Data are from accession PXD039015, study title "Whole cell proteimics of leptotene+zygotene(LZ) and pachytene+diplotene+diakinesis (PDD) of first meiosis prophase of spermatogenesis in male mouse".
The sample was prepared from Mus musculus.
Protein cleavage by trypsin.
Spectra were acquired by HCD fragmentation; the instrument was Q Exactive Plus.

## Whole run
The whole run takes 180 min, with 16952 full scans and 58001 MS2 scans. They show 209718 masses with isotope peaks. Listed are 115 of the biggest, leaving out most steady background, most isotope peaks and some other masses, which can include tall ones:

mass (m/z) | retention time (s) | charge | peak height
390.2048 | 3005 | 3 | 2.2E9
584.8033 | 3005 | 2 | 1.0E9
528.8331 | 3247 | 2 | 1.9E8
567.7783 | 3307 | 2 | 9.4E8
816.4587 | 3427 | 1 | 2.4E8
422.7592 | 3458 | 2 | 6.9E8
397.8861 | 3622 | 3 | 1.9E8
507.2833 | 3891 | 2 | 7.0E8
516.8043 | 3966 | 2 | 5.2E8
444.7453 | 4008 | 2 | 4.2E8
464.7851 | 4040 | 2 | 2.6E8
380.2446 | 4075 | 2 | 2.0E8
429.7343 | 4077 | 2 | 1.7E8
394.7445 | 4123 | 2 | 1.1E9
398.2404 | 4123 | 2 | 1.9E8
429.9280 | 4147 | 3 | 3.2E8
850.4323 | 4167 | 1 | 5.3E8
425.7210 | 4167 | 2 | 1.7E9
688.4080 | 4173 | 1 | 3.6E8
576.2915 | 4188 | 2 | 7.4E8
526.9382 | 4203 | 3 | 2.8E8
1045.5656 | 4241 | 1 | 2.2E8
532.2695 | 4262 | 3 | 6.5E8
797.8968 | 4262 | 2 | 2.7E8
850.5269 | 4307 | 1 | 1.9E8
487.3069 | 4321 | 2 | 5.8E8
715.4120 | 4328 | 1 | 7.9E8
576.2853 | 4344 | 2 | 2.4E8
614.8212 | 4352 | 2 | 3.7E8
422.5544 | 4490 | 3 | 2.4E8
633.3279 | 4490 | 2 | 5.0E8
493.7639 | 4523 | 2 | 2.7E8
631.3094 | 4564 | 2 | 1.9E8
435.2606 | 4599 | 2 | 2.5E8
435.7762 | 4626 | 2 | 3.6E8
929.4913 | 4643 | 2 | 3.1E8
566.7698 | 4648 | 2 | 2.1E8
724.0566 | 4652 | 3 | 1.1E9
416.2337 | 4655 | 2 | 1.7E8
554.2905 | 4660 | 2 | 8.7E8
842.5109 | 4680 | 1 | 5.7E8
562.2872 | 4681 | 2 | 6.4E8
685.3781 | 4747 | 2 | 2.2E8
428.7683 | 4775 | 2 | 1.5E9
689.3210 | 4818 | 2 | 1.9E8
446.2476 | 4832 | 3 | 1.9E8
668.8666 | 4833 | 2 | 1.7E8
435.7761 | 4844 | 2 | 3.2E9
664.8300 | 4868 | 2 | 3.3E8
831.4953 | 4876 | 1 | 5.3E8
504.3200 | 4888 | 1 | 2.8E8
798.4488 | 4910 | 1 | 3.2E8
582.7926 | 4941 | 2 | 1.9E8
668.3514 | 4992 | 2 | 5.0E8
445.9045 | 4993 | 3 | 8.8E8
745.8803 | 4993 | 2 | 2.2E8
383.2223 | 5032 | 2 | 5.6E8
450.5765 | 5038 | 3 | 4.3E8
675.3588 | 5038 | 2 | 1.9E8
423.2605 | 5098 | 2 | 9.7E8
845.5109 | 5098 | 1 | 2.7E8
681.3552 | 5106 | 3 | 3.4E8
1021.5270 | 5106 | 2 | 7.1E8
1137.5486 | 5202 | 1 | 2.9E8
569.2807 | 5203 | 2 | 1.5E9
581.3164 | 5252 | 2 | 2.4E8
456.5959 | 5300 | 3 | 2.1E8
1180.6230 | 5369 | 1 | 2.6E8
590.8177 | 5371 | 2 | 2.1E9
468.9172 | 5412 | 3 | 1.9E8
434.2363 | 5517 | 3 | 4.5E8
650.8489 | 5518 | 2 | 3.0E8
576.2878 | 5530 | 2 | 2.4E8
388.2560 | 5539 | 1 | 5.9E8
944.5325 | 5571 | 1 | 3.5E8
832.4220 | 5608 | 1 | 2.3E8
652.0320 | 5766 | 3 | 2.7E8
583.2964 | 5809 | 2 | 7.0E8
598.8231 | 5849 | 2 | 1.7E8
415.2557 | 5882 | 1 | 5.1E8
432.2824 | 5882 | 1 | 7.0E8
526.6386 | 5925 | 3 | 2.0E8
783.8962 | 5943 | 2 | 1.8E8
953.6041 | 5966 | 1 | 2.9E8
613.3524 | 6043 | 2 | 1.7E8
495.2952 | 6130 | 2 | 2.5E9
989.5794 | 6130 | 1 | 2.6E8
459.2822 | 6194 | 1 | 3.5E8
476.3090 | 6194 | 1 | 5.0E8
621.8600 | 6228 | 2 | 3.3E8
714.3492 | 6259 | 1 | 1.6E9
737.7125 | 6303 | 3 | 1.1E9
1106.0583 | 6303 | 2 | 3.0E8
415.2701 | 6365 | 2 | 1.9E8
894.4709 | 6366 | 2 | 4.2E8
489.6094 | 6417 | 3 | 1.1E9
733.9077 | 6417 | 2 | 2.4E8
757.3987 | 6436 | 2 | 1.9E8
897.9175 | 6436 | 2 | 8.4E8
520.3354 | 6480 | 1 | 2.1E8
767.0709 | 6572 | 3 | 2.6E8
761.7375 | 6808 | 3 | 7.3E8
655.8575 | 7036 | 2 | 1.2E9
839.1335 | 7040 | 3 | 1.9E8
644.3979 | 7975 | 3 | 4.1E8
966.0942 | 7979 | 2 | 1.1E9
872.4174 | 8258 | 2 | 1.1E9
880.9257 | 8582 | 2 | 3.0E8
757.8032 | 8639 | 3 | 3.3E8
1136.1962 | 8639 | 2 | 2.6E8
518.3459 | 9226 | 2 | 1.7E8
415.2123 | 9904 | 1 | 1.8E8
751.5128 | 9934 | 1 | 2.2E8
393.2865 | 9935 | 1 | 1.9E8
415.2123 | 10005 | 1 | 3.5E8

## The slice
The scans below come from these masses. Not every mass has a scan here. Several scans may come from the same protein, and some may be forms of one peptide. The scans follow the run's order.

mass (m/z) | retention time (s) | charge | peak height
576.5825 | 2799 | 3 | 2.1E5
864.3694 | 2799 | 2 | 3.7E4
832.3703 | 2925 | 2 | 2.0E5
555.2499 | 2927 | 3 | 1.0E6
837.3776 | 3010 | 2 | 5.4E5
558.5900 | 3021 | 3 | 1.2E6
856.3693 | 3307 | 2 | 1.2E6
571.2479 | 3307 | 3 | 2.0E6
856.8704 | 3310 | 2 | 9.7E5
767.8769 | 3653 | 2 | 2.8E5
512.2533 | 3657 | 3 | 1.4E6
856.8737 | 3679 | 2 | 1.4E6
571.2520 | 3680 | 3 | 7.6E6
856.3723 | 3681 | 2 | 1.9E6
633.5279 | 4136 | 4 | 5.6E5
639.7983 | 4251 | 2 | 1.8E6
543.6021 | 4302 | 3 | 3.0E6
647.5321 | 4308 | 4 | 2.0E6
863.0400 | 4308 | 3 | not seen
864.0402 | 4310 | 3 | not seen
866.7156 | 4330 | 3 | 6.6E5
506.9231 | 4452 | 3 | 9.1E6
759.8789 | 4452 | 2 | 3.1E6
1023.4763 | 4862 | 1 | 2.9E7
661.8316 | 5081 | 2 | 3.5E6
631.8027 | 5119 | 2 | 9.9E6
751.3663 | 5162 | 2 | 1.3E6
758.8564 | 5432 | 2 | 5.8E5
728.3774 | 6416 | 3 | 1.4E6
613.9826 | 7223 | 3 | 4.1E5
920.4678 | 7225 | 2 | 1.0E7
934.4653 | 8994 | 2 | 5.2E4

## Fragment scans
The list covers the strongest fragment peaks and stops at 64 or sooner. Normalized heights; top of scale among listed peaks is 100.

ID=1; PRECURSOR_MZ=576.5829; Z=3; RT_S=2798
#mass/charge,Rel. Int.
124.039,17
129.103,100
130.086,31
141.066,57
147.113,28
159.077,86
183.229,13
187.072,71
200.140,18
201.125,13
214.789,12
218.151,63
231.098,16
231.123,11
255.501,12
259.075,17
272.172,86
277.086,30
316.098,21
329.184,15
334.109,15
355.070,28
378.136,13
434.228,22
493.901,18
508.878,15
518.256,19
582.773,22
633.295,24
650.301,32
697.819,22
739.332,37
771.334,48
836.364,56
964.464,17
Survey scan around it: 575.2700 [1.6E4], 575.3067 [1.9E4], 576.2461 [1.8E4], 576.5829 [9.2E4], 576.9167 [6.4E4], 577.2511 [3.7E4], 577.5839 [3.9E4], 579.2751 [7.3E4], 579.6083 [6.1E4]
Identified fragments: y1 147.113 | y2 218.151 | y4 434.228 | y6 650.301 | y8 836.364 | y9 964.464 | y10²⁺ 518.256 | y11²⁺ 582.773 | y12²⁺ 633.295 | y13²⁺ 697.819 | y14²⁺ 771.334 | b2 187.072 | b3 334.109 | y1-H2O 129.103 | y1-NH3 130.086 | y2-H2O 200.140 | y2-NH3 201.125 | y3-H2O 329.184 | b3-H2O 316.098 | a2 159.077 | internal-ET 231.098 | internal-EM[+15.9949]-H2O 259.075 | internal-EM[+15.9949] 277.086 | internal-M[+15.9949]ET 378.136
Potential peptides:
* GEM[+15.9949]ETEAKGESESEAK (confident)
Protein: Germ cell nuclear acidic protein (Gcna, A0A1D9BZF0)

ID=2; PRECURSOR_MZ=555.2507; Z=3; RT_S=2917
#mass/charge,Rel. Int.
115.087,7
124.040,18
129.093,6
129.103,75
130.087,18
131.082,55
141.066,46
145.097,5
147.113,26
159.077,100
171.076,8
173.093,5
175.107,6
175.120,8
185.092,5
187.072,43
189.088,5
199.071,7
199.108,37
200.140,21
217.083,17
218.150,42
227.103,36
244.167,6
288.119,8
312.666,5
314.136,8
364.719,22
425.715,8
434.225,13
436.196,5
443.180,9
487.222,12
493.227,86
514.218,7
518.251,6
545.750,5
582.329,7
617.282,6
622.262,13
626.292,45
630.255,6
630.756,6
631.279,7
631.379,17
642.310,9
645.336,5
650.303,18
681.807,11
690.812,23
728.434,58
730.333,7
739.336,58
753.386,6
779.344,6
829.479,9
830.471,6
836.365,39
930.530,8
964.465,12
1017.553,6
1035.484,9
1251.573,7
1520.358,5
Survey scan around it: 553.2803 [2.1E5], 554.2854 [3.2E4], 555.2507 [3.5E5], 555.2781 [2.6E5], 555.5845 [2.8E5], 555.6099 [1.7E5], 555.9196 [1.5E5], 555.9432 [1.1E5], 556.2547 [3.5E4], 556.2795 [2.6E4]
Identified fragments: y1 147.113 | y2 218.150 | y4 434.225 | y6 650.303 | y7 779.344 | y8 836.365 | y9 964.465 | y10²⁺ 518.251 | y12 1251.573 | y12²⁺ 626.292 | y13²⁺ 690.812 | y14²⁺ 739.336 | y14³⁺ 493.227 | b2 187.072 | y1-H2O 129.103 | y1-NH3 130.087 | y2-H2O 200.140 | y12-H2O²⁺ 617.282 | y13-H2O²⁺ 681.807 | y14-H2O²⁺ 730.333 | a2 159.077 | internal-ES-CO 189.088 | internal-ES-H2O 199.071 | internal-EP-CO 199.108 | internal-ES 217.083 | internal-EP 227.103 | internal-SEA 288.119 | internal-PES 314.136 | internal-EPES 443.180 | internal-PESEA 514.218 | internal-PESEAK 642.310
Potential peptides:
* GEPESEAKGESESEAK (confident)
Protein: Germ cell nuclear acidic protein (Gcna, A0A1D9BZF0)

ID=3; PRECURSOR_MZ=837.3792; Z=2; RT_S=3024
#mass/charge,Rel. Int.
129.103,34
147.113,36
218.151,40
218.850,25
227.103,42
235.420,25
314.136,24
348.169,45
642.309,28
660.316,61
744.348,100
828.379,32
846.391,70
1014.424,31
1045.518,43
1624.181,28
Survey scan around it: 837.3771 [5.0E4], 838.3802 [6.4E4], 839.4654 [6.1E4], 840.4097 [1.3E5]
Identified fragments: y1 147.113 | y2 218.151 | y6 660.316 | y8 846.391 | y10 1045.518 | y14²⁺ 744.348 | b8 828.379 | b10 1014.424 | y1-H2O 129.103 | y6-H2O 642.309 | internal-EP 227.103 | internal-PES 314.136
Potential peptides:
* GEPESEAKGEPESEAK (fairly confident)
Protein: Germ cell nuclear acidic protein (Gcna, A0A1D9BZF0)

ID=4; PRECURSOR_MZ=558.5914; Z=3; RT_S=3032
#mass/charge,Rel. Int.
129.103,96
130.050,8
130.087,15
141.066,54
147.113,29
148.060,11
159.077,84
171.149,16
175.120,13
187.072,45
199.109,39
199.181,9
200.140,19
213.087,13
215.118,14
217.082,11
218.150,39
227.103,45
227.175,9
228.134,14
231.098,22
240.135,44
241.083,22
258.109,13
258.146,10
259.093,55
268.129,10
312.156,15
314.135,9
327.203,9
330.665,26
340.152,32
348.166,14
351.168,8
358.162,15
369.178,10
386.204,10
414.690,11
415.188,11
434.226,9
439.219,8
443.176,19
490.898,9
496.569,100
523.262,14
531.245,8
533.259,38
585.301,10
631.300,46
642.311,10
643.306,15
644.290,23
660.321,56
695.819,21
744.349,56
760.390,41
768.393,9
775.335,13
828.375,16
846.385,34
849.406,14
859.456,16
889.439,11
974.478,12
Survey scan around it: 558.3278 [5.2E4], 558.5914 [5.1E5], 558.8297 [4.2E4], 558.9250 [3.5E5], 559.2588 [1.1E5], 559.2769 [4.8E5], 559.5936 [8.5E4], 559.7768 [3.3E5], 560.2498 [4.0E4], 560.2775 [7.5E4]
The same neutral mass as scan 3, in a different charge state and at about the same time. The peaks in common include that scan's b8, y1, y2, y6, y8 and y14²⁺.
Identified fragments: y1 147.113 | y2 218.150 | y4 434.226 | y6 660.321 | y6²⁺ 330.665 | y8 846.385 | y9 974.478 | y10²⁺ 523.262 | y12²⁺ 631.300 | y13²⁺ 695.819 | y14²⁺ 744.349 | y14³⁺ 496.569 | b2 187.072 | b8 828.375 | b8²⁺ 414.690 | y1-H2O 129.103 | y1-NH3 130.087 | y2-H2O 200.140 | y6-H2O 642.311 | a2 159.077 | internal-PES 314.135 | internal-EAKG 386.204 | internal-EPES 443.176 | b8²⁺ iso1 415.188
Potential peptides:
* GEPESEAKGEPESEAK (confident)
Protein: Germ cell nuclear acidic protein (Gcna, A0A1D9BZF0)
Likely co-fragmented peptide: EEVVQKEQE, 2+, precursor 559.27. Ions: y1 148.060 | b2 259.093 | b3 358.162 | y4 533.259 | y6 760.390 | y7 859.456

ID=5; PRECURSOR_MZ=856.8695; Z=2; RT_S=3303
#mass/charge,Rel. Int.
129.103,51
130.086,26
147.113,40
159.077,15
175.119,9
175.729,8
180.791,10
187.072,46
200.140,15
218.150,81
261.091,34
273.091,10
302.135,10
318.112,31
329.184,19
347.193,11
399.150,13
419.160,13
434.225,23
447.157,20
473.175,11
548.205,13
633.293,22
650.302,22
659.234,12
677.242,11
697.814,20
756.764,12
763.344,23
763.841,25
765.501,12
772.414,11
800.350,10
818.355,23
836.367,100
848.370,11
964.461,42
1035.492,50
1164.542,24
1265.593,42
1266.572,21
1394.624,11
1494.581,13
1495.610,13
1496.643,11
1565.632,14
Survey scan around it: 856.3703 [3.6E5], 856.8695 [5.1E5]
Identified fragments: y1 147.113 | y2 218.150 | y3 347.193 | y4 434.225 | y6 650.302 | y8 836.367 | y9 964.461 | y10 1035.492 | y11 1164.542 | y12 1265.593 | y12²⁺ 633.293 | y13 1394.624 | y13²⁺ 697.814 | y14²⁺ 763.344 | b2 187.072 | b3 318.112 | b4 447.157 | b5 548.205 | b6 677.242 | b14 1494.581 | b15 1565.632 | y1-H2O 129.103 | y1-NH3 130.086 | y2-H2O 200.140 | y3-H2O 329.184 | y8-H2O 818.355 | b6-H2O 659.234 | a2 159.077 | a4 419.160 | internal-EM 261.091 | internal-TEA 302.135 | y14²⁺ iso1 763.841
Potential peptides:
* GEMETEAKGESESEAK with an M+1 precursor (confident)
Protein: Germ cell nuclear acidic protein (Gcna, A0A1D9BZF0)

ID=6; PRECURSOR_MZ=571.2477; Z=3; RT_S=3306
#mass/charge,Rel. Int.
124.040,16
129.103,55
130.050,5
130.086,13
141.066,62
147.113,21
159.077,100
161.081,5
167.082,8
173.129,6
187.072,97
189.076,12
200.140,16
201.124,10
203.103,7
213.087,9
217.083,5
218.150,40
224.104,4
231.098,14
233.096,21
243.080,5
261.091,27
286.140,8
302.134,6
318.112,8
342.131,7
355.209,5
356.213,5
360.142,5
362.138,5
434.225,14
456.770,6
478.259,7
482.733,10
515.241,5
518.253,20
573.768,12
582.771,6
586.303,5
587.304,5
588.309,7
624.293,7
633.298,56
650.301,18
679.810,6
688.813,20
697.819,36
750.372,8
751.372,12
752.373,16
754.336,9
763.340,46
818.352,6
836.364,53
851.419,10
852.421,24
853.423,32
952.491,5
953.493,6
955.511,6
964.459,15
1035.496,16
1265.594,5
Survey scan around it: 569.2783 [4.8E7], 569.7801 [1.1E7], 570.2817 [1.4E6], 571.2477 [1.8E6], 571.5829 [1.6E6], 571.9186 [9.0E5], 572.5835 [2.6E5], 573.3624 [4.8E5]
Against scan 1, this peptide measures about 16.01 Da lighter. Recurring here: that scan's y4, y6, y8, y9, y10²⁺, y11²⁺, y12²⁺ and y13²⁺. Moved by the same mass, divided by the ion's charge: scan 1's b3 to 318.112, y14²⁺ to 763.340.
Identified fragments: y1 147.113 | y2 218.150 | y4 434.225 | y6 650.301 | y8 836.364 | y9 964.459 | y9²⁺ 482.733 | y10 1035.496 | y10²⁺ 518.253 | y11²⁺ 582.771 | y12 1265.594 | y12²⁺ 633.298 | y13²⁺ 697.819 | y14²⁺ 763.340 | b2 187.072 | b3 318.112 | y1-H2O 129.103 | y1-NH3 130.086 | y2-H2O 200.140 | y2-NH3 201.124 | y8-H2O 818.352 | y11-H2O²⁺ 573.768 | y12-H2O²⁺ 624.293 | y13-H2O²⁺ 688.813 | y14-H2O²⁺ 754.336 | a2 159.077 | internal-ET-CO 203.103 | internal-ET-H2O 213.087 | internal-ES 217.083 | internal-ET 231.098 | internal-EM-CO 233.096 | internal-EM-H2O 243.080 | internal-EM 261.091 | internal-TEA 302.134 | internal-ETE-H2O 342.131 | internal-ETE 360.142 | internal-MET 362.138
Potential peptides:
* GEMETEAKGESESEAK (fairly confident)
Protein: Germ cell nuclear acidic protein (Gcna, A0A1D9BZF0)

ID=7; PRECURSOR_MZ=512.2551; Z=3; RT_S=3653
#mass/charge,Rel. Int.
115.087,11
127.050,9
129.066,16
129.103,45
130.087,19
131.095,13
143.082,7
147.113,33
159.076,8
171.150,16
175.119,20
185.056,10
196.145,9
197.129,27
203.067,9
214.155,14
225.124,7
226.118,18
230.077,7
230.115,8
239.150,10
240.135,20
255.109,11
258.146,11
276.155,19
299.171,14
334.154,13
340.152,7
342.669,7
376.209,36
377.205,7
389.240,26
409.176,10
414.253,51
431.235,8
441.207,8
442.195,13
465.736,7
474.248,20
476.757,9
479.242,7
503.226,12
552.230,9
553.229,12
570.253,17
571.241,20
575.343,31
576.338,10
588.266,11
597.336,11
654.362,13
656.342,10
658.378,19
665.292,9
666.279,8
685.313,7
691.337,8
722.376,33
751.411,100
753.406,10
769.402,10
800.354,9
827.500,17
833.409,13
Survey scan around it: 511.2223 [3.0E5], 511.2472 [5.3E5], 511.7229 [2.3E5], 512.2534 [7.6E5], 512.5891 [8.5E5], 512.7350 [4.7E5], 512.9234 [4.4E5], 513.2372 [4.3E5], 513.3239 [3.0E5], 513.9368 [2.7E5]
Identified fragments: y1 147.113 | y2 276.155 | y3 389.240 | y5 575.343 | y6 722.376 | y8²⁺ 474.248 | b4²⁺ 230.115 | b5 588.266 | b6 685.313 | y1-H2O 129.103 | y1-NH3 130.087 | y2-H2O 258.146 | y6-CH4SO 658.378 | y7-NH3 833.409 | y8-NH3²⁺ 465.736 | b2-H2O 239.150 | b2-NH3 240.135 | b4-H2O 441.207 | b4-NH3 442.195 | b5-H2O 570.253 | b5-NH3 571.241 | b6-H2O²⁺ 334.154
Potential peptides:
* QKSDEPQM[+15.9949]SVLEK (confident)
Protein: Germ cell nuclear acidic protein (Gcna, A0A1D9BZF0)

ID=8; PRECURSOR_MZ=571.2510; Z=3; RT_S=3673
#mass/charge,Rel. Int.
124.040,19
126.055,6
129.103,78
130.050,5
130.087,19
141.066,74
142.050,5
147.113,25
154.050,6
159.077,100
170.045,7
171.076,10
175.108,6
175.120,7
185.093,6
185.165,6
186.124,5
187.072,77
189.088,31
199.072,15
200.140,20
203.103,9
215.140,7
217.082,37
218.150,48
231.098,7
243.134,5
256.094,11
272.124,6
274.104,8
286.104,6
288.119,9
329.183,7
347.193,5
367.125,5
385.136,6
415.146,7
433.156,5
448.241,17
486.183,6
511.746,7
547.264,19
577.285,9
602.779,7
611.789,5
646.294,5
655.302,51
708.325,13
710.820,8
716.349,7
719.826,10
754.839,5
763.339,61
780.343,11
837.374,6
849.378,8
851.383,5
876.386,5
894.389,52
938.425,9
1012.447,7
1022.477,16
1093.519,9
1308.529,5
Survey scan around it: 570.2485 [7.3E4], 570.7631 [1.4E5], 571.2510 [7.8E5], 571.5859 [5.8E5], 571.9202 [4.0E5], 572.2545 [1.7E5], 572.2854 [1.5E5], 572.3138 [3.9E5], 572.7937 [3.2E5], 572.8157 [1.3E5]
Identified fragments: y1 147.113 | y2 218.150 | y3 347.193 | y4 448.241 | y5 577.285 | y6 708.325 | y7 837.374 | y8 894.389 | y9 1022.477 | y9²⁺ 511.746 | y10 1093.519 | y10²⁺ 547.264 | y11²⁺ 611.789 | y12²⁺ 655.302 | y13²⁺ 719.826 | y14²⁺ 763.339 | b2 187.072 | b3 274.104 | y1-H2O 129.103 | y1-NH3 130.087 | y2-H2O 200.140 | y3-H2O 329.183 | y8-H2O 876.386 | y11-H2O²⁺ 602.779 | y12-H2O²⁺ 646.294 | y13-H2O²⁺ 710.820 | b3-H2O 256.094 | b4-H2O 385.136 | a2 159.077 | internal-KG 186.124 | internal-ES-CO 189.088 | internal-ES-H2O 199.072 | internal-ET-CO 203.103 | internal-ES 217.082 | internal-ET 231.098 | internal-SEA 288.119 | internal-ESES 433.156
Potential peptides:
* GESESEAKGEMETEAK (confident)
Protein: Germ cell nuclear acidic protein (Gcna, A0A1D9BZF0)

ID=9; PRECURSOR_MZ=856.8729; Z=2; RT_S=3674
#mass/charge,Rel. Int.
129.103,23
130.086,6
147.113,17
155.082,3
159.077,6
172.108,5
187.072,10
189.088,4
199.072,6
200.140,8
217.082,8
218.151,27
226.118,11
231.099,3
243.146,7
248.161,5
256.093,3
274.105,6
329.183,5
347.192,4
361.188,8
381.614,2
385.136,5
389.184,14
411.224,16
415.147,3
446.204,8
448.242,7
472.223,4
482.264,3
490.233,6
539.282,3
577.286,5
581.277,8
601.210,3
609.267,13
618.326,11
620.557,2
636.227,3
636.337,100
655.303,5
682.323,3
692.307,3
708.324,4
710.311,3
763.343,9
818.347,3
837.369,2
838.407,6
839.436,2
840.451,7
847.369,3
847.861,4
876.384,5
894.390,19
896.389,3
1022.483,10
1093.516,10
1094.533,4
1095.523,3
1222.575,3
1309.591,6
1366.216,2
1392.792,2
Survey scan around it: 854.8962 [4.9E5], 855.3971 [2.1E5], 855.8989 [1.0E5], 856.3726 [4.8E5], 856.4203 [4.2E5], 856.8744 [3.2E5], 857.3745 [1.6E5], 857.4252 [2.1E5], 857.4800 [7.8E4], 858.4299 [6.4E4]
Identified fragments: y1 147.113 | y2 218.151 | y3 347.192 | y4 448.242 | y5 577.286 | y6 708.324 | y7 837.369 | y8 894.390 | y9 1022.483 | y10 1093.516 | y11 1222.575 | y12 1309.591 | y12²⁺ 655.303 | y14²⁺ 763.343 | b2 187.072 | b3 274.105 | b8 818.347 | y1-H2O 129.103 | y1-NH3 130.086 | y2-H2O 200.140 | y3-H2O 329.183 | y8-H2O 876.384 | b3-H2O 256.093 | b4-H2O 385.136 | b6-H2O 601.210 | a2 159.077 | precursor-H2O²⁺ 847.369 | precursor-NH3²⁺ 847.861
Potential peptides:
* GESESEAKGEMETEAK with an M+1 precursor (confident)
Protein: Germ cell nuclear acidic protein (Gcna, A0A1D9BZF0)

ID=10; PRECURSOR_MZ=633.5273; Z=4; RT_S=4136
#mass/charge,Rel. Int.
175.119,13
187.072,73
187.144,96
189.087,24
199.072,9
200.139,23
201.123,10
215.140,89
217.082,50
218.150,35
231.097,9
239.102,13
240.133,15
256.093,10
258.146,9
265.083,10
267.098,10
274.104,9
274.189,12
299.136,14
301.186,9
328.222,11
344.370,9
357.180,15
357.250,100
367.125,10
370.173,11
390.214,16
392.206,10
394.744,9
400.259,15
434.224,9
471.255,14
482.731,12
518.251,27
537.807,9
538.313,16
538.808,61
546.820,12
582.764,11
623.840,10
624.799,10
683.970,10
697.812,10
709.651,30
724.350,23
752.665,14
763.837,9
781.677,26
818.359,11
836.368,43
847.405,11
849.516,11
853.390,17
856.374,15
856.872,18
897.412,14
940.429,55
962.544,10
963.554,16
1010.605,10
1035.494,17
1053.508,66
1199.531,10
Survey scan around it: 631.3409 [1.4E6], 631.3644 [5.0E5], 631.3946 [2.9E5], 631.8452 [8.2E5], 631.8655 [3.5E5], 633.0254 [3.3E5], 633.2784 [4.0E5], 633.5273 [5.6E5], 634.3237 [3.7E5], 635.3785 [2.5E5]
Identified fragments: y2 218.150 | y4 434.224 | y8 836.368 | y9²⁺ 482.731 | y10 1035.494 | y10²⁺ 518.251 | y13²⁺ 697.812 | y16²⁺ 856.374 | y20³⁺ 709.651 | y21³⁺ 752.665 | y22³⁺ 781.677 | b2 187.072 | b3 274.104 | b8 818.359 | y2-H2O 200.139 | y2-NH3 201.123 | b3-H2O 256.093 | y16²⁺ iso1 856.872
Potential peptides:
* GESESEAKGEMETEAKGESESEAK with an M+2 precursor (fairly confident)
Protein: Germ cell nuclear acidic protein (Gcna, A0A1D9BZF0)

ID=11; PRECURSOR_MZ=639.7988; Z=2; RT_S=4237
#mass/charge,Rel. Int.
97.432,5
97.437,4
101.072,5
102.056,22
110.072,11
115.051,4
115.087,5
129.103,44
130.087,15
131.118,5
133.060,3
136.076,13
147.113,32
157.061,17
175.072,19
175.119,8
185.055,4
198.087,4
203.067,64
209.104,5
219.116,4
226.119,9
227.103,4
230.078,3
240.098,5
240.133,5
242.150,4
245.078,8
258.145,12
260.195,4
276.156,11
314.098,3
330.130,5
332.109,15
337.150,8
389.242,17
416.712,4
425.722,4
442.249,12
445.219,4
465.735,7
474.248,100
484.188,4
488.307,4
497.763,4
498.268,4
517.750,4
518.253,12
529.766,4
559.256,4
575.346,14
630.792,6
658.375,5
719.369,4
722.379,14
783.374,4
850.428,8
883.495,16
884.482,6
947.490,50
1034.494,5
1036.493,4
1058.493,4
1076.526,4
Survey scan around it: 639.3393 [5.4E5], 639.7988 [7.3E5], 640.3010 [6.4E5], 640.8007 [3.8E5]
Relative to scan 7, the neutral mass is about 256.16 Da lighter. Shared peaks include scan 7's y1, y2, y3, y5, y6 and y8²⁺. Moved by the same mass: that scan's b5 to 332.109 (b3 here).
Identified fragments: y1 147.113 | y2 276.156 | y3 389.242 | y4 488.307 | y5 575.346 | y6 722.379 | y7 850.428 | y7²⁺ 425.722 | y8 947.490 | y8²⁺ 474.248 | y9 1076.526 | b2 203.067 | b3 332.109 | y1-H2O 129.103 | y1-NH3 130.087 | y2-H2O 258.145 | y6-CH4SO 658.375 | y7-H2O²⁺ 416.712 | y8-CH4SO 883.495 | y8-CH4SO²⁺ 442.249 | y8-NH3²⁺ 465.735 | y9-H2O²⁺ 529.766 | b2-H2O 185.055 | b3-H2O 314.098 | a2 175.072 | precursor-H2O²⁺ 630.792 | internal-PQ 226.119 | internal-EP 227.103 | internal-DE 245.078 | internal-PQM[+15.9949]SV 559.256 | Q immonium 101.072 | E immonium 102.056
Potential peptides:
* SDEPQM[+15.9949]SVLEK (confident)
Protein: Germ cell nuclear acidic protein (Gcna, A0A1D9BZF0)

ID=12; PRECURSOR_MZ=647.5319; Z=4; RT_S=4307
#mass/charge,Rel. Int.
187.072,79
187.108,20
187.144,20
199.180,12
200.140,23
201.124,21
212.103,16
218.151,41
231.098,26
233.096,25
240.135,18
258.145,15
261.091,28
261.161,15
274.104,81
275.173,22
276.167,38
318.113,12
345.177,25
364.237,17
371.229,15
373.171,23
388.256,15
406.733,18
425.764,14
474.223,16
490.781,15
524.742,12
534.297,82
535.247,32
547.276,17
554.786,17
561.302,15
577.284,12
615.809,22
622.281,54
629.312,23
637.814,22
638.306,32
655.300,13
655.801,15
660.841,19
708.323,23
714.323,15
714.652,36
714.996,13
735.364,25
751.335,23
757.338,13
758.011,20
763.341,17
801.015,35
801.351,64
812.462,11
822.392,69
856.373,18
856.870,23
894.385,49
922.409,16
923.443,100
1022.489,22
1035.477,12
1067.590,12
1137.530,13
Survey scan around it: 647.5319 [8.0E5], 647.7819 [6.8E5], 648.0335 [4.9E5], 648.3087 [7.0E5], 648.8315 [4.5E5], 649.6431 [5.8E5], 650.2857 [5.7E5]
Relative to scan 8, this peptide measures about 875.37 Da heavier. The peaks in common include scan 8's b2, y2, y5, y6, y8, y9, y12²⁺ and y14²⁺.
Identified fragments: y2 218.151 | y5 577.284 | y6 708.323 | y8 894.385 | y9 1022.489 | y12²⁺ 655.300 | y14²⁺ 763.341 | y16²⁺ 856.373 | y20³⁺ 714.323 | y21³⁺ 757.338 | y22³⁺ 801.015 | b2 187.072 | b3 318.113 | y2-H2O 200.140 | y2-NH3 201.124 | internal-GES 274.104 | y12²⁺ iso1 655.801 | y20³⁺ iso1 714.652 | y22³⁺ iso1 801.351 | y16²⁺ iso1 856.870
Potential peptides:
* GEMETEAKGESESEAKGEMETEAK (fairly confident)
Protein: Germ cell nuclear acidic protein (Gcna, A0A1D9BZF0)

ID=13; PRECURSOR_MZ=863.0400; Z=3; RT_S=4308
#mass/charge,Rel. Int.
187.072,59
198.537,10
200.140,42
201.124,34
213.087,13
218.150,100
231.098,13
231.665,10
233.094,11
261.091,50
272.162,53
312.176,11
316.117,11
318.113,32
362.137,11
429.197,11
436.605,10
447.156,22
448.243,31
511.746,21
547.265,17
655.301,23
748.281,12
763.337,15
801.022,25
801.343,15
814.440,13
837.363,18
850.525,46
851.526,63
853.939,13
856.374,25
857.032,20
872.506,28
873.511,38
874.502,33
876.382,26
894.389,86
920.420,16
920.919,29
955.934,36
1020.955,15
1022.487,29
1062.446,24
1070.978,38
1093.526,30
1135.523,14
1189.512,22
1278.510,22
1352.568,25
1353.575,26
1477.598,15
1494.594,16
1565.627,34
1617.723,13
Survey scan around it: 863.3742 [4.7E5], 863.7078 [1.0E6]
The same neutral mass as scan 12, at another charge and at about the same time. Shared peaks include scan 12's b3, y2, y8, y9, y12²⁺, y14²⁺, y16²⁺ and y22³⁺.
Identified fragments: y2 218.150 | y4 448.243 | y7 837.363 | y8 894.389 | y9 1022.487 | y9²⁺ 511.746 | y10 1093.526 | y10²⁺ 547.265 | y12²⁺ 655.301 | y14²⁺ 763.337 | y16²⁺ 856.374 | y17²⁺ 920.420 | y18²⁺ 955.934 | y20²⁺ 1070.978 | y22³⁺ 801.022 | b2 187.072 | b3 318.113 | b4 447.156 | b7 748.281 | b8 876.382 | b10 1062.446 | b12 1278.510 | b14 1494.594 | b15 1565.627 | y2-H2O 200.140 | y2-NH3 201.124 | precursor-H2O³⁺ 857.032 | internal-ET-H2O 213.087 | internal-ET 231.098 | internal-EM-CO 233.094 | internal-EM 261.091 | internal-MET 362.137 | y17²⁺ iso1 920.919
Potential peptides:
* GEMETEAKGESESEAKGEMETEAK (confident)
Protein: Germ cell nuclear acidic protein (Gcna, A0A1D9BZF0)

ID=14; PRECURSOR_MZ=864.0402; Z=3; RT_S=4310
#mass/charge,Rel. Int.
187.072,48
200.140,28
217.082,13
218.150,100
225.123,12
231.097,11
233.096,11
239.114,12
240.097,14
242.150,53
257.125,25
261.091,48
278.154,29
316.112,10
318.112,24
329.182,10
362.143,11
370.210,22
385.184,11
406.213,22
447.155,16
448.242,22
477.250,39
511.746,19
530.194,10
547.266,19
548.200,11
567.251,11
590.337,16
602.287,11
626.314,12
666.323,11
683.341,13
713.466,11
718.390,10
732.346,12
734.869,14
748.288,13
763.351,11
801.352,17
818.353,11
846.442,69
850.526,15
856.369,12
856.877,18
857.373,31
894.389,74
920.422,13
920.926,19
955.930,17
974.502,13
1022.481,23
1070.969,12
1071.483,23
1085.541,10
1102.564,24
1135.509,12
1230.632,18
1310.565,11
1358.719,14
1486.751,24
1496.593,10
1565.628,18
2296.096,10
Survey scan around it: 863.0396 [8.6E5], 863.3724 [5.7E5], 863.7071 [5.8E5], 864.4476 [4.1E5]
Identified fragments: y2 218.150 | y4 448.242 | y8 894.389 | y9 1022.481 | y9²⁺ 511.746 | y10²⁺ 547.266 | y14²⁺ 763.351 | y16²⁺ 856.369 | y17²⁺ 920.422 | y18²⁺ 955.930 | y20²⁺ 1070.969 | y21²⁺ 1135.509 | b2 187.072 | b3 318.112 | b4 447.155 | b5 548.200 | b7 748.288 | b15 1565.628 | y2-H2O 200.140 | y3-H2O 329.182 | b5-H2O 530.194 | precursor-NH3³⁺ 857.373 | y16²⁺ iso1 856.877 | y17²⁺ iso1 920.926
Potential peptides:
* GEMETEAKGESESEAKGEMETEAK with an M+3 precursor (confident)
Protein: Germ cell nuclear acidic protein (Gcna, A0A1D9BZF0)

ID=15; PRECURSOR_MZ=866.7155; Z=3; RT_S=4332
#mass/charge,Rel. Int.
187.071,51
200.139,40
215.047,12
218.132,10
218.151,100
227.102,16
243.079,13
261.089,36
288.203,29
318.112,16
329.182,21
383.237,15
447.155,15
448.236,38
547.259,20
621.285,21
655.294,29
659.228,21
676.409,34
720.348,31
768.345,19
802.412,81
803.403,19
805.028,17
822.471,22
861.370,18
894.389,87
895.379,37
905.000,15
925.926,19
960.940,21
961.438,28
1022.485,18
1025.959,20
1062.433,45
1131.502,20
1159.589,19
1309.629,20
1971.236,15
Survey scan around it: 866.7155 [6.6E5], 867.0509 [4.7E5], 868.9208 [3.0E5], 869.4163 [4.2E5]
Identified fragments: y2 218.151 | y4 448.236 | y8 894.389 | y9 1022.485 | y10²⁺ 547.259 | y12²⁺ 655.294 | y14²⁺ 768.345 | y16²⁺ 861.370 | y18²⁺ 960.940 | b2 187.071 | b3 318.112 | b4 447.155 | b10 1062.433 | y2-H2O 200.139 | y3-H2O 329.182 | y21-H2O²⁺ 1131.502 | b6-H2O 659.228 | internal-EP 227.102 | internal-EM-H2O 243.079 | internal-EM 261.089 | y18²⁺ iso1 961.438
Potential peptides:
* GEMETEAKGEPESEAKGEMETEAK with an M+1 precursor (confident)
Protein: Germ cell nuclear acidic protein (Gcna, A0A1D9BZF0)

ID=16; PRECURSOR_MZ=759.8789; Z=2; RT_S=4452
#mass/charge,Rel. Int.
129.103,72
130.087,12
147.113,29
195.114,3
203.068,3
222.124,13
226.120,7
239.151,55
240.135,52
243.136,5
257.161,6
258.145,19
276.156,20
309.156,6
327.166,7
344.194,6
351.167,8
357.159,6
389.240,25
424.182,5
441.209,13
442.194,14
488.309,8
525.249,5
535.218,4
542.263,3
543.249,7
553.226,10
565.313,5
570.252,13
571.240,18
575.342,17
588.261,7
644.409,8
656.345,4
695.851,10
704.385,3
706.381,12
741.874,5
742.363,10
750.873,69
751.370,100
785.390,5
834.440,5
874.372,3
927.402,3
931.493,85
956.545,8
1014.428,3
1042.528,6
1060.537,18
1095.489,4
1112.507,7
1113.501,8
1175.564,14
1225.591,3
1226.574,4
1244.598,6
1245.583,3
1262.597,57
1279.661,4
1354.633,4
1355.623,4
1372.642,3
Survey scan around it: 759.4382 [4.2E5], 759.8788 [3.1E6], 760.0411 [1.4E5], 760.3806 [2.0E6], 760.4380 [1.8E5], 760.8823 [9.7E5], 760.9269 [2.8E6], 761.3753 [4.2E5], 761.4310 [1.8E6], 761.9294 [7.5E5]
Relative to scan 7, the neutral mass is about 16.00 Da lighter. Shared peaks include scan 7's b5, y1, y2, y3 and y5. Shifted by that mass: scan 7's y6 to 706.381.
Identified fragments: y1 147.113 | y2 276.156 | y3 389.240 | y4 488.309 | y5 575.342 | y6 706.381 | y7 834.440 | y8 931.493 | y9 1060.537 | y10 1175.564 | y11 1262.597 | y12²⁺ 695.851 | b2 257.161 | b3 344.194 | b5 588.261 | b12 1372.642 | y1-H2O 129.103 | y1-NH3 130.087 | y2-H2O 258.145 | y9-H2O 1042.528 | b2-H2O 239.151 | b2-NH3 240.135 | b3-NH3 327.166 | b4-H2O 441.209 | b4-NH3 442.194 | b5-H2O 570.252 | b5-NH3 571.240 | b9-NH3 1014.428 | b10-H2O 1112.507 | b11-H2O 1225.591 | b11-NH3 1226.574 | b12-H2O 1354.633 | b12-NH3 1355.623 | precursor-H2O²⁺ 750.873 | precursor-NH3²⁺ 751.370 | internal-SD 203.068 | internal-PQ 226.120 | internal-LE 243.136 | internal-PQM 357.159 | internal-PQMSVL 656.345 | b10-H2O iso1 1113.501
Potential peptides:
* QKSDEPQMSVLEK (confident)
Protein: Germ cell nuclear acidic protein (Gcna, A0A1D9BZF0)

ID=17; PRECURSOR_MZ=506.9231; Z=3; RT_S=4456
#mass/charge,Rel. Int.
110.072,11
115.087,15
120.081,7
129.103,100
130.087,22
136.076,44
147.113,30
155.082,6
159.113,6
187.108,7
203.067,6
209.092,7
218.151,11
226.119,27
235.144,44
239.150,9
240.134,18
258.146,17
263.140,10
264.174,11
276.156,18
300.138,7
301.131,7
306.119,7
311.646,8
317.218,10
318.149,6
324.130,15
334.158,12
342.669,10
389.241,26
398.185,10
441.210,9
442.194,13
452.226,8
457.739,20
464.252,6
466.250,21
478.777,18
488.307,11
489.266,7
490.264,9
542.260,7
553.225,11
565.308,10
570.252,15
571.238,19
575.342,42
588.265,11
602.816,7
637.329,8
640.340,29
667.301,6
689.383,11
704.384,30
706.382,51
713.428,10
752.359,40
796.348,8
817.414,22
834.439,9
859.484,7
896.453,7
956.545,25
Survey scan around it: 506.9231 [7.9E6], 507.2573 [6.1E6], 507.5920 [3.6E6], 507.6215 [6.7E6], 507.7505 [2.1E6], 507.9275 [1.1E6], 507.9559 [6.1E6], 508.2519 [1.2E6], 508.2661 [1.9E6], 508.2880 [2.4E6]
Same neutral mass as scan 16, at another charge and at about the same time. Shared peaks include that scan's b5, y1, y2, y3, y4, y5, y6 and y7.
Identified fragments: y1 147.113 | y2 276.156 | y3 389.241 | y4 488.307 | y5 575.342 | y6 706.382 | y7 834.439 | y8²⁺ 466.250 | b5 588.265 | y1-H2O 129.103 | y1-NH3 130.087 | y2-H2O 258.146 | y7-NH3 817.414 | y8-NH3²⁺ 457.739 | b2-H2O 239.150 | b2-NH3 240.134 | b4-H2O 441.210 | b4-NH3 442.194 | b5-H2O 570.252 | b5-NH3 571.238 | b6-H2O 667.301 | b6-H2O²⁺ 334.158 | b7-NH3 796.348 | b7-H2O²⁺ 398.185 | internal-MSV-H2O 300.138 | internal-MSV 318.149
Potential peptides:
* QKSDEPQMSVLEK (confident)
Protein: Germ cell nuclear acidic protein (Gcna, A0A1D9BZF0)

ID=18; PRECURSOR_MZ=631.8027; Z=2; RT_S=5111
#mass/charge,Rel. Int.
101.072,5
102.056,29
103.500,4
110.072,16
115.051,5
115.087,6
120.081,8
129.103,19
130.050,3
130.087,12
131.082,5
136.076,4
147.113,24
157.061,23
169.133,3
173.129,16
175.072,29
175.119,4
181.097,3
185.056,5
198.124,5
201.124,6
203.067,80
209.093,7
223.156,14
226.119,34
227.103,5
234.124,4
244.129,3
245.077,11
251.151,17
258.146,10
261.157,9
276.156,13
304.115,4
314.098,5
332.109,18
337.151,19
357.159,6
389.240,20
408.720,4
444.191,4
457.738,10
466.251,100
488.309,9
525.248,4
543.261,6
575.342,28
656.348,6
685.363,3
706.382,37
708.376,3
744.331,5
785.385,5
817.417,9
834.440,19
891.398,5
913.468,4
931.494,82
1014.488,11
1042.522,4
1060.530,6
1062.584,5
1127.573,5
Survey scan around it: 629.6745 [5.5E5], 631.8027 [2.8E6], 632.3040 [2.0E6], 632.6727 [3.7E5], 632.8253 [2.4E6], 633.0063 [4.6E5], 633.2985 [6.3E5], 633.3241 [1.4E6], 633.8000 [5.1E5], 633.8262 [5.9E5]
Compared with scan 11, the neutral mass is about 15.99 Da lighter. The peaks in common include scan 11's b2, b3, y1, y2, y3, y4 and y5. Shifted by that mass, divided by the ion's charge: that scan's y6 to 706.382, y7 to 834.440, y8 to 931.494, y8²⁺ to 466.251, y9 to 1060.530.
Identified fragments: y1 147.113 | y2 276.156 | y3 389.240 | y4 488.309 | y5 575.342 | y6 706.382 | y7 834.440 | y8 931.494 | y8²⁺ 466.251 | y9 1060.530 | b2 203.067 | b3 332.109 | y1-H2O 129.103 | y1-NH3 130.087 | y2-H2O 258.146 | y7-NH3 817.417 | y7-H2O²⁺ 408.720 | y8-NH3²⁺ 457.738 | y9-H2O 1042.522 | b2-H2O 185.056 | b3-H2O 314.098 | a2 175.072 | a3 304.115 | internal-PQ-CO 198.124 | internal-EP-H2O 209.093 | internal-PQ 226.119 | internal-EP 227.103 | internal-DE 245.077 | internal-PQM 357.159 | internal-PQMS 444.191 | internal-PQMSV 543.261 | internal-PQMSVL 656.348 | Q immonium 101.072 | E immonium 102.056
Potential peptides:
* SDEPQMSVLEK (confident)
Protein: Germ cell nuclear acidic protein (Gcna, A0A1D9BZF0)

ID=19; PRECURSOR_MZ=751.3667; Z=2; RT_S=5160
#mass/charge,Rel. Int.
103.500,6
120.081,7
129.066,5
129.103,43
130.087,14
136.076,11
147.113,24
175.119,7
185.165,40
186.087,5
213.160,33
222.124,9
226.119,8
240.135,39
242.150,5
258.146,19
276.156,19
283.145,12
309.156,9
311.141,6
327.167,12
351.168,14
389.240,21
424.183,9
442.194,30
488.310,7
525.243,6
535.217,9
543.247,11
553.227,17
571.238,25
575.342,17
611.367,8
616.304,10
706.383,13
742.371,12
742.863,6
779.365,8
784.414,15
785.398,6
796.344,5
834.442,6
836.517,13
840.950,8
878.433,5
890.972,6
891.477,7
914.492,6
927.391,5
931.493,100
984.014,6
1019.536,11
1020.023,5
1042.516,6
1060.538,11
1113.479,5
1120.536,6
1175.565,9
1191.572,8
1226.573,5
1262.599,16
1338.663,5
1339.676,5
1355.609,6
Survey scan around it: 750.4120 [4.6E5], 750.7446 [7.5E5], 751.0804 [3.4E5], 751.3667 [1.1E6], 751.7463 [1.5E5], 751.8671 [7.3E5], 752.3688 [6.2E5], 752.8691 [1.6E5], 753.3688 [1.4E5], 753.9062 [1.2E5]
Relative to scan 16, the neutral mass is about 17.02 Da lighter. Shared peaks include that scan's y4, y5, y6, y7, y8, y9, y10 and y11. Moved by the same mass: that scan's b2 to 240.135, b3 to 327.167, b5 to 571.238, b12 to 1355.609.
Identified fragments: y1 147.113 | y2 276.156 | y3 389.240 | y4 488.310 | y5 575.342 | y6 706.383 | y7 834.442 | y8 931.493 | y9 1060.538 | y10 1175.565 | y11 1262.599 | b2 240.135 | b3 327.167 | b4 442.194 | b5 571.238 | b7 796.344 | b8 927.391 | b11 1226.573 | b12 1355.609 | y1-H2O 129.103 | y1-NH3 130.087 | y2-H2O 258.146 | b2-H2O 222.124 | b3-H2O 309.156 | b4-H2O 424.183 | b5-H2O 553.227 | internal-VL-CO 185.165 | internal-VL 213.160 | internal-PQ 226.119
Potential peptides:
* [-17.0265]-QKSDEPQMSVLEK (confident)
Protein: Germ cell nuclear acidic protein (Gcna, A0A1D9BZF0)

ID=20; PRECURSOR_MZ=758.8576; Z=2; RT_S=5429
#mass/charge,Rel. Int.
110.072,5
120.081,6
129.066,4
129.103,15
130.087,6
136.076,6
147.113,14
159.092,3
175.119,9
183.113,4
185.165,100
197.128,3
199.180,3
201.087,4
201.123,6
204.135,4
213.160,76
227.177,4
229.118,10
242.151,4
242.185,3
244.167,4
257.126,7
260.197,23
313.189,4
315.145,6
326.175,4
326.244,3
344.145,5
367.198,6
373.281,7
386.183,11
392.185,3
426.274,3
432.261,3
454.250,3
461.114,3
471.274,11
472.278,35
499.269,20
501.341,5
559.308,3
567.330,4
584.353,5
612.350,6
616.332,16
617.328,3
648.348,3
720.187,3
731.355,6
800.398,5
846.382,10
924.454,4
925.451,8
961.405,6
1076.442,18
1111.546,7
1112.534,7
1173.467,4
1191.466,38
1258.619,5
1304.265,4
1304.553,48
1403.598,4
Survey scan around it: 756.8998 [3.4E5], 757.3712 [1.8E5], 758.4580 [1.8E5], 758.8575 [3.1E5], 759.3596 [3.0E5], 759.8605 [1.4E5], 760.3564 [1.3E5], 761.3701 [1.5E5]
Identified fragments: y1 147.113 | y2 260.197 | y4 472.278 | y5 559.308 | y6 616.332 | y7 731.355 | y8 846.382 | y9 961.405 | y10 1076.442 | y11 1191.466 | y12 1304.553 | y13 1403.598 | b2 213.160 | b3 326.244 | y1-H2O 129.103 | y1-NH3 130.087 | y2-H2O 242.185 | y11-H2O 1173.467 | a2 185.165 | internal-ID-CO 201.123 | internal-ID 229.118 | internal-IDD 344.145 | internal-DDDD 461.114
Potential peptides:
* IVIDDDDDGSPDLK (confident)
Protein: Germ cell nuclear acidic protein (Gcna, A0A1D9BZF0)

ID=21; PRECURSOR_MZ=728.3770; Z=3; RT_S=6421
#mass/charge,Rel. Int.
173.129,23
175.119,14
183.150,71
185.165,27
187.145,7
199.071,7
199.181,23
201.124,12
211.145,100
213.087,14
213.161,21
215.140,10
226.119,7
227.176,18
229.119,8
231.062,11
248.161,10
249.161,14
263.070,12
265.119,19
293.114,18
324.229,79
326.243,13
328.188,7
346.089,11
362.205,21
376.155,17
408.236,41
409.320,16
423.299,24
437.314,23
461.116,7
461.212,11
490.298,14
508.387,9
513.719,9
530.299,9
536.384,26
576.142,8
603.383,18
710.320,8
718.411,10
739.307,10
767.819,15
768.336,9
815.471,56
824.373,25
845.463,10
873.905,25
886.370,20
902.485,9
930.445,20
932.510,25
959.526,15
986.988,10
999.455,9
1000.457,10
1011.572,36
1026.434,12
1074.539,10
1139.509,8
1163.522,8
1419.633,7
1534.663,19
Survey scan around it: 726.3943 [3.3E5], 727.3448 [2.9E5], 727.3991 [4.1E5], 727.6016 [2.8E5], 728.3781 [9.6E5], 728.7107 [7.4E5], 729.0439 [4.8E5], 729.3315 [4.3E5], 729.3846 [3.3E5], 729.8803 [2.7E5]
Identified fragments: y2 248.161 | y3 362.205 | y4 490.298 | y5 603.383 | y6 718.411 | y7 815.471 | y7²⁺ 408.236 | y8 902.485 | y9 959.526 | y10 1074.539 | y13 1419.633 | y13²⁺ 710.320 | y14 1534.663 | y14²⁺ 767.819 | y15²⁺ 824.373 | y16²⁺ 873.905 | y17²⁺ 930.445 | y18²⁺ 986.988 | b2 211.145 | b3 324.229 | b4 437.314 | b5 536.384 | a2 183.150 | a4 409.320 | a5 508.387 | internal-IV-CO 185.165 | internal-LI-CO 199.181 | internal-ID-CO 201.124 | internal-PD 213.087 | internal-IV 213.161 | internal-LI 227.176 | internal-ID 229.119 | internal-DD 231.062 | internal-LIV 326.243 | internal-VID 328.188 | internal-DDD 346.089 | internal-PLIV 423.299 | internal-DDDD 461.116
Potential peptides:
* LPLIVIDDDDDGSPDLKNTK (confident)
Protein: Germ cell nuclear acidic protein (Gcna, A0A1D9BZF0)

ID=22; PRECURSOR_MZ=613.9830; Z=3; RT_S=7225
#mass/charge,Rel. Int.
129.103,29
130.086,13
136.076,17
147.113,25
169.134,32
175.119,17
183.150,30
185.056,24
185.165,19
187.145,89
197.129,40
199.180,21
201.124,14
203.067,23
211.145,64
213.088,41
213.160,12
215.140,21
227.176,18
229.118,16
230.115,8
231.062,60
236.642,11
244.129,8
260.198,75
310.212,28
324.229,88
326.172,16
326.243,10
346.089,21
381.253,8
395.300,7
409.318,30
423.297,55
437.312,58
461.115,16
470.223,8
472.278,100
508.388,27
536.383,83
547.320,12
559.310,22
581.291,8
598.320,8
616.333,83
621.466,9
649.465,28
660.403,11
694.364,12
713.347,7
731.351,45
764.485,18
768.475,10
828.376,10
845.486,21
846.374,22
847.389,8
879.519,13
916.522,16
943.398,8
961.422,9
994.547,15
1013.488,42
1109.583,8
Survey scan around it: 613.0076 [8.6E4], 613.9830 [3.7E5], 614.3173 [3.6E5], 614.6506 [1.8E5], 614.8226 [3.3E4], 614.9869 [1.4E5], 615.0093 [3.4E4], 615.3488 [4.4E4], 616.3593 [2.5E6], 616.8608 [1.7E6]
Against scan 20, the neutral mass is about 323.23 Da heavier. Recurring here: scan 20's y1, y2, y4, y5, y6, y7 and y9. Shifted by that mass: scan 20's b2 to 536.383 (b5 here), b3 to 649.465 (b6 here).
Identified fragments: y1 147.113 | y2 260.198 | y4 472.278 | y4²⁺ 236.642 | y5 559.310 | y6 616.333 | y7 731.351 | y9 961.422 | b2 211.145 | b3 324.229 | b4 437.312 | b5 536.383 | b6 649.465 | b7 764.485 | b8 879.519 | b9 994.547 | b10 1109.583 | y1-H2O 129.103 | y1-NH3 130.086 | y6-H2O 598.320 | y7-H2O 713.347 | y8-H2O 828.376 | y9-H2O 943.398 | a2 183.150 | a4 409.318 | a5 508.388 | internal-IV-CO 185.165 | internal-LI-CO 199.180 | internal-ID-CO 201.124 | internal-DD-CO 203.067 | internal-PD 213.088 | internal-IV 213.160 | internal-LI 227.176 | internal-ID 229.118 | internal-DD 231.062 | internal-PDL 326.172 | internal-LIV 326.243 | internal-DDD 346.089 | internal-PLIV 423.297 | internal-DDDD 461.115
Potential peptides:
* LPLIVIDDDDDGSPDLK (confident)
Protein: Germ cell nuclear acidic protein (Gcna, A0A1D9BZF0)

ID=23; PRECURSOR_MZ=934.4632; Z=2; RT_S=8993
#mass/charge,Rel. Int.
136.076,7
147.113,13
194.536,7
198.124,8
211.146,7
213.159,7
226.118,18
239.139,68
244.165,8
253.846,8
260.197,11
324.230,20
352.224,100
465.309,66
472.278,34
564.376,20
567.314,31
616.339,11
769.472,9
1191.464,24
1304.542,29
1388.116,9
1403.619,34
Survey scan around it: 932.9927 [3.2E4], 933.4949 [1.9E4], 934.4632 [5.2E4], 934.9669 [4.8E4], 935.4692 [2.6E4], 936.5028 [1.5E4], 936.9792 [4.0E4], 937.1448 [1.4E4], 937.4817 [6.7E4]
Against scan 22, the neutral mass is about 27.98 Da heavier. The peaks in common include scan 22's y1, y2 and y4. Shifted by that mass: scan 22's b4 to 465.309, b5 to 564.376.
Identified fragments: y1 147.113 | y2 260.197 | y4 472.278 | y11 1191.464 | y12 1304.542 | y13 1403.619 | b2 239.139 | b3 352.224 | b4 465.309 | b5 564.376 | a2 211.146 | a3 324.230 | internal-IV 213.159
Potential peptides:
* [+27.9949]-LPLIVIDDDDDGSPDLK (fairly confident)
Protein: Germ cell nuclear acidic protein (Gcna, A0A1D9BZF0)

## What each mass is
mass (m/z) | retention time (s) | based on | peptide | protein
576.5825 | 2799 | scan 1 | GEM[+15.9949]ETEAKGESESEAK | Gcna
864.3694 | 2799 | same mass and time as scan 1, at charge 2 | GEM[+15.9949]ETEAKGESESEAK | Gcna
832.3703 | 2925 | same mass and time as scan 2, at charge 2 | GEPESEAKGESESEAK | Gcna
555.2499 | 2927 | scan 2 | GEPESEAKGESESEAK | Gcna
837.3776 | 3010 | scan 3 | GEPESEAKGEPESEAK | Gcna
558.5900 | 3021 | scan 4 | GEPESEAKGEPESEAK | Gcna
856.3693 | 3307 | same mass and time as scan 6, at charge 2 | GEMETEAKGESESEAK | Gcna
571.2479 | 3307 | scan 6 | GEMETEAKGESESEAK | Gcna
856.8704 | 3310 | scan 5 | GEMETEAKGESESEAK with an M+1 precursor | Gcna
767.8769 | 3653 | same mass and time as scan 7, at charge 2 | QKSDEPQM[+15.9949]SVLEK | Gcna
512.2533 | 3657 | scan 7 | QKSDEPQM[+15.9949]SVLEK | Gcna
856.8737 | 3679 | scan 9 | GESESEAKGEMETEAK with an M+1 precursor | Gcna
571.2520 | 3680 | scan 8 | GESESEAKGEMETEAK | Gcna
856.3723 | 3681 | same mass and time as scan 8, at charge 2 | GESESEAKGEMETEAK | Gcna
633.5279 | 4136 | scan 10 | GESESEAKGEMETEAKGESESEAK with an M+2 precursor | Gcna
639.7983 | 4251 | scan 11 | SDEPQM[+15.9949]SVLEK | Gcna
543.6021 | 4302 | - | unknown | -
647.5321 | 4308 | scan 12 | GEMETEAKGESESEAKGEMETEAK | Gcna
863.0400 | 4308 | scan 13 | GEMETEAKGESESEAKGEMETEAK | Gcna
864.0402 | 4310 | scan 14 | GEMETEAKGESESEAKGEMETEAK with an M+3 precursor | Gcna
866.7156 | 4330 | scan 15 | GEMETEAKGEPESEAKGEMETEAK with an M+1 precursor | Gcna
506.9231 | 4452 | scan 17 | QKSDEPQMSVLEK | Gcna
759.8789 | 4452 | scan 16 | QKSDEPQMSVLEK | Gcna
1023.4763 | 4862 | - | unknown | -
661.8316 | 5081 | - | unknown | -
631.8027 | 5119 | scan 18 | SDEPQMSVLEK | Gcna
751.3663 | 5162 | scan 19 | [-17.0265]-QKSDEPQMSVLEK | Gcna
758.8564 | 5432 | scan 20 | IVIDDDDDGSPDLK | Gcna
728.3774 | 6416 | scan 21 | LPLIVIDDDDDGSPDLKNTK | Gcna
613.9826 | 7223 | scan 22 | LPLIVIDDDDDGSPDLK | Gcna
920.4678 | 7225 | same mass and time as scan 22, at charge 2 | LPLIVIDDDDDGSPDLK | Gcna
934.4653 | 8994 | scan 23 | [+27.9949]-LPLIVIDDDDDGSPDLK | Gcna

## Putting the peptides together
- Scans 1, 2, 3, 4, 5, 6, 7, 8, 9, 10, 11, 12, 13, 14, 15, 16, 17, 18, 19, 20, 21, 22 and 23: 12 peptides of Germ cell nuclear acidic protein (Gcna, A0A1D9BZF0). These scans cover residues 106-138, 175-190, 199-238 and 247-270 of its 507 residues.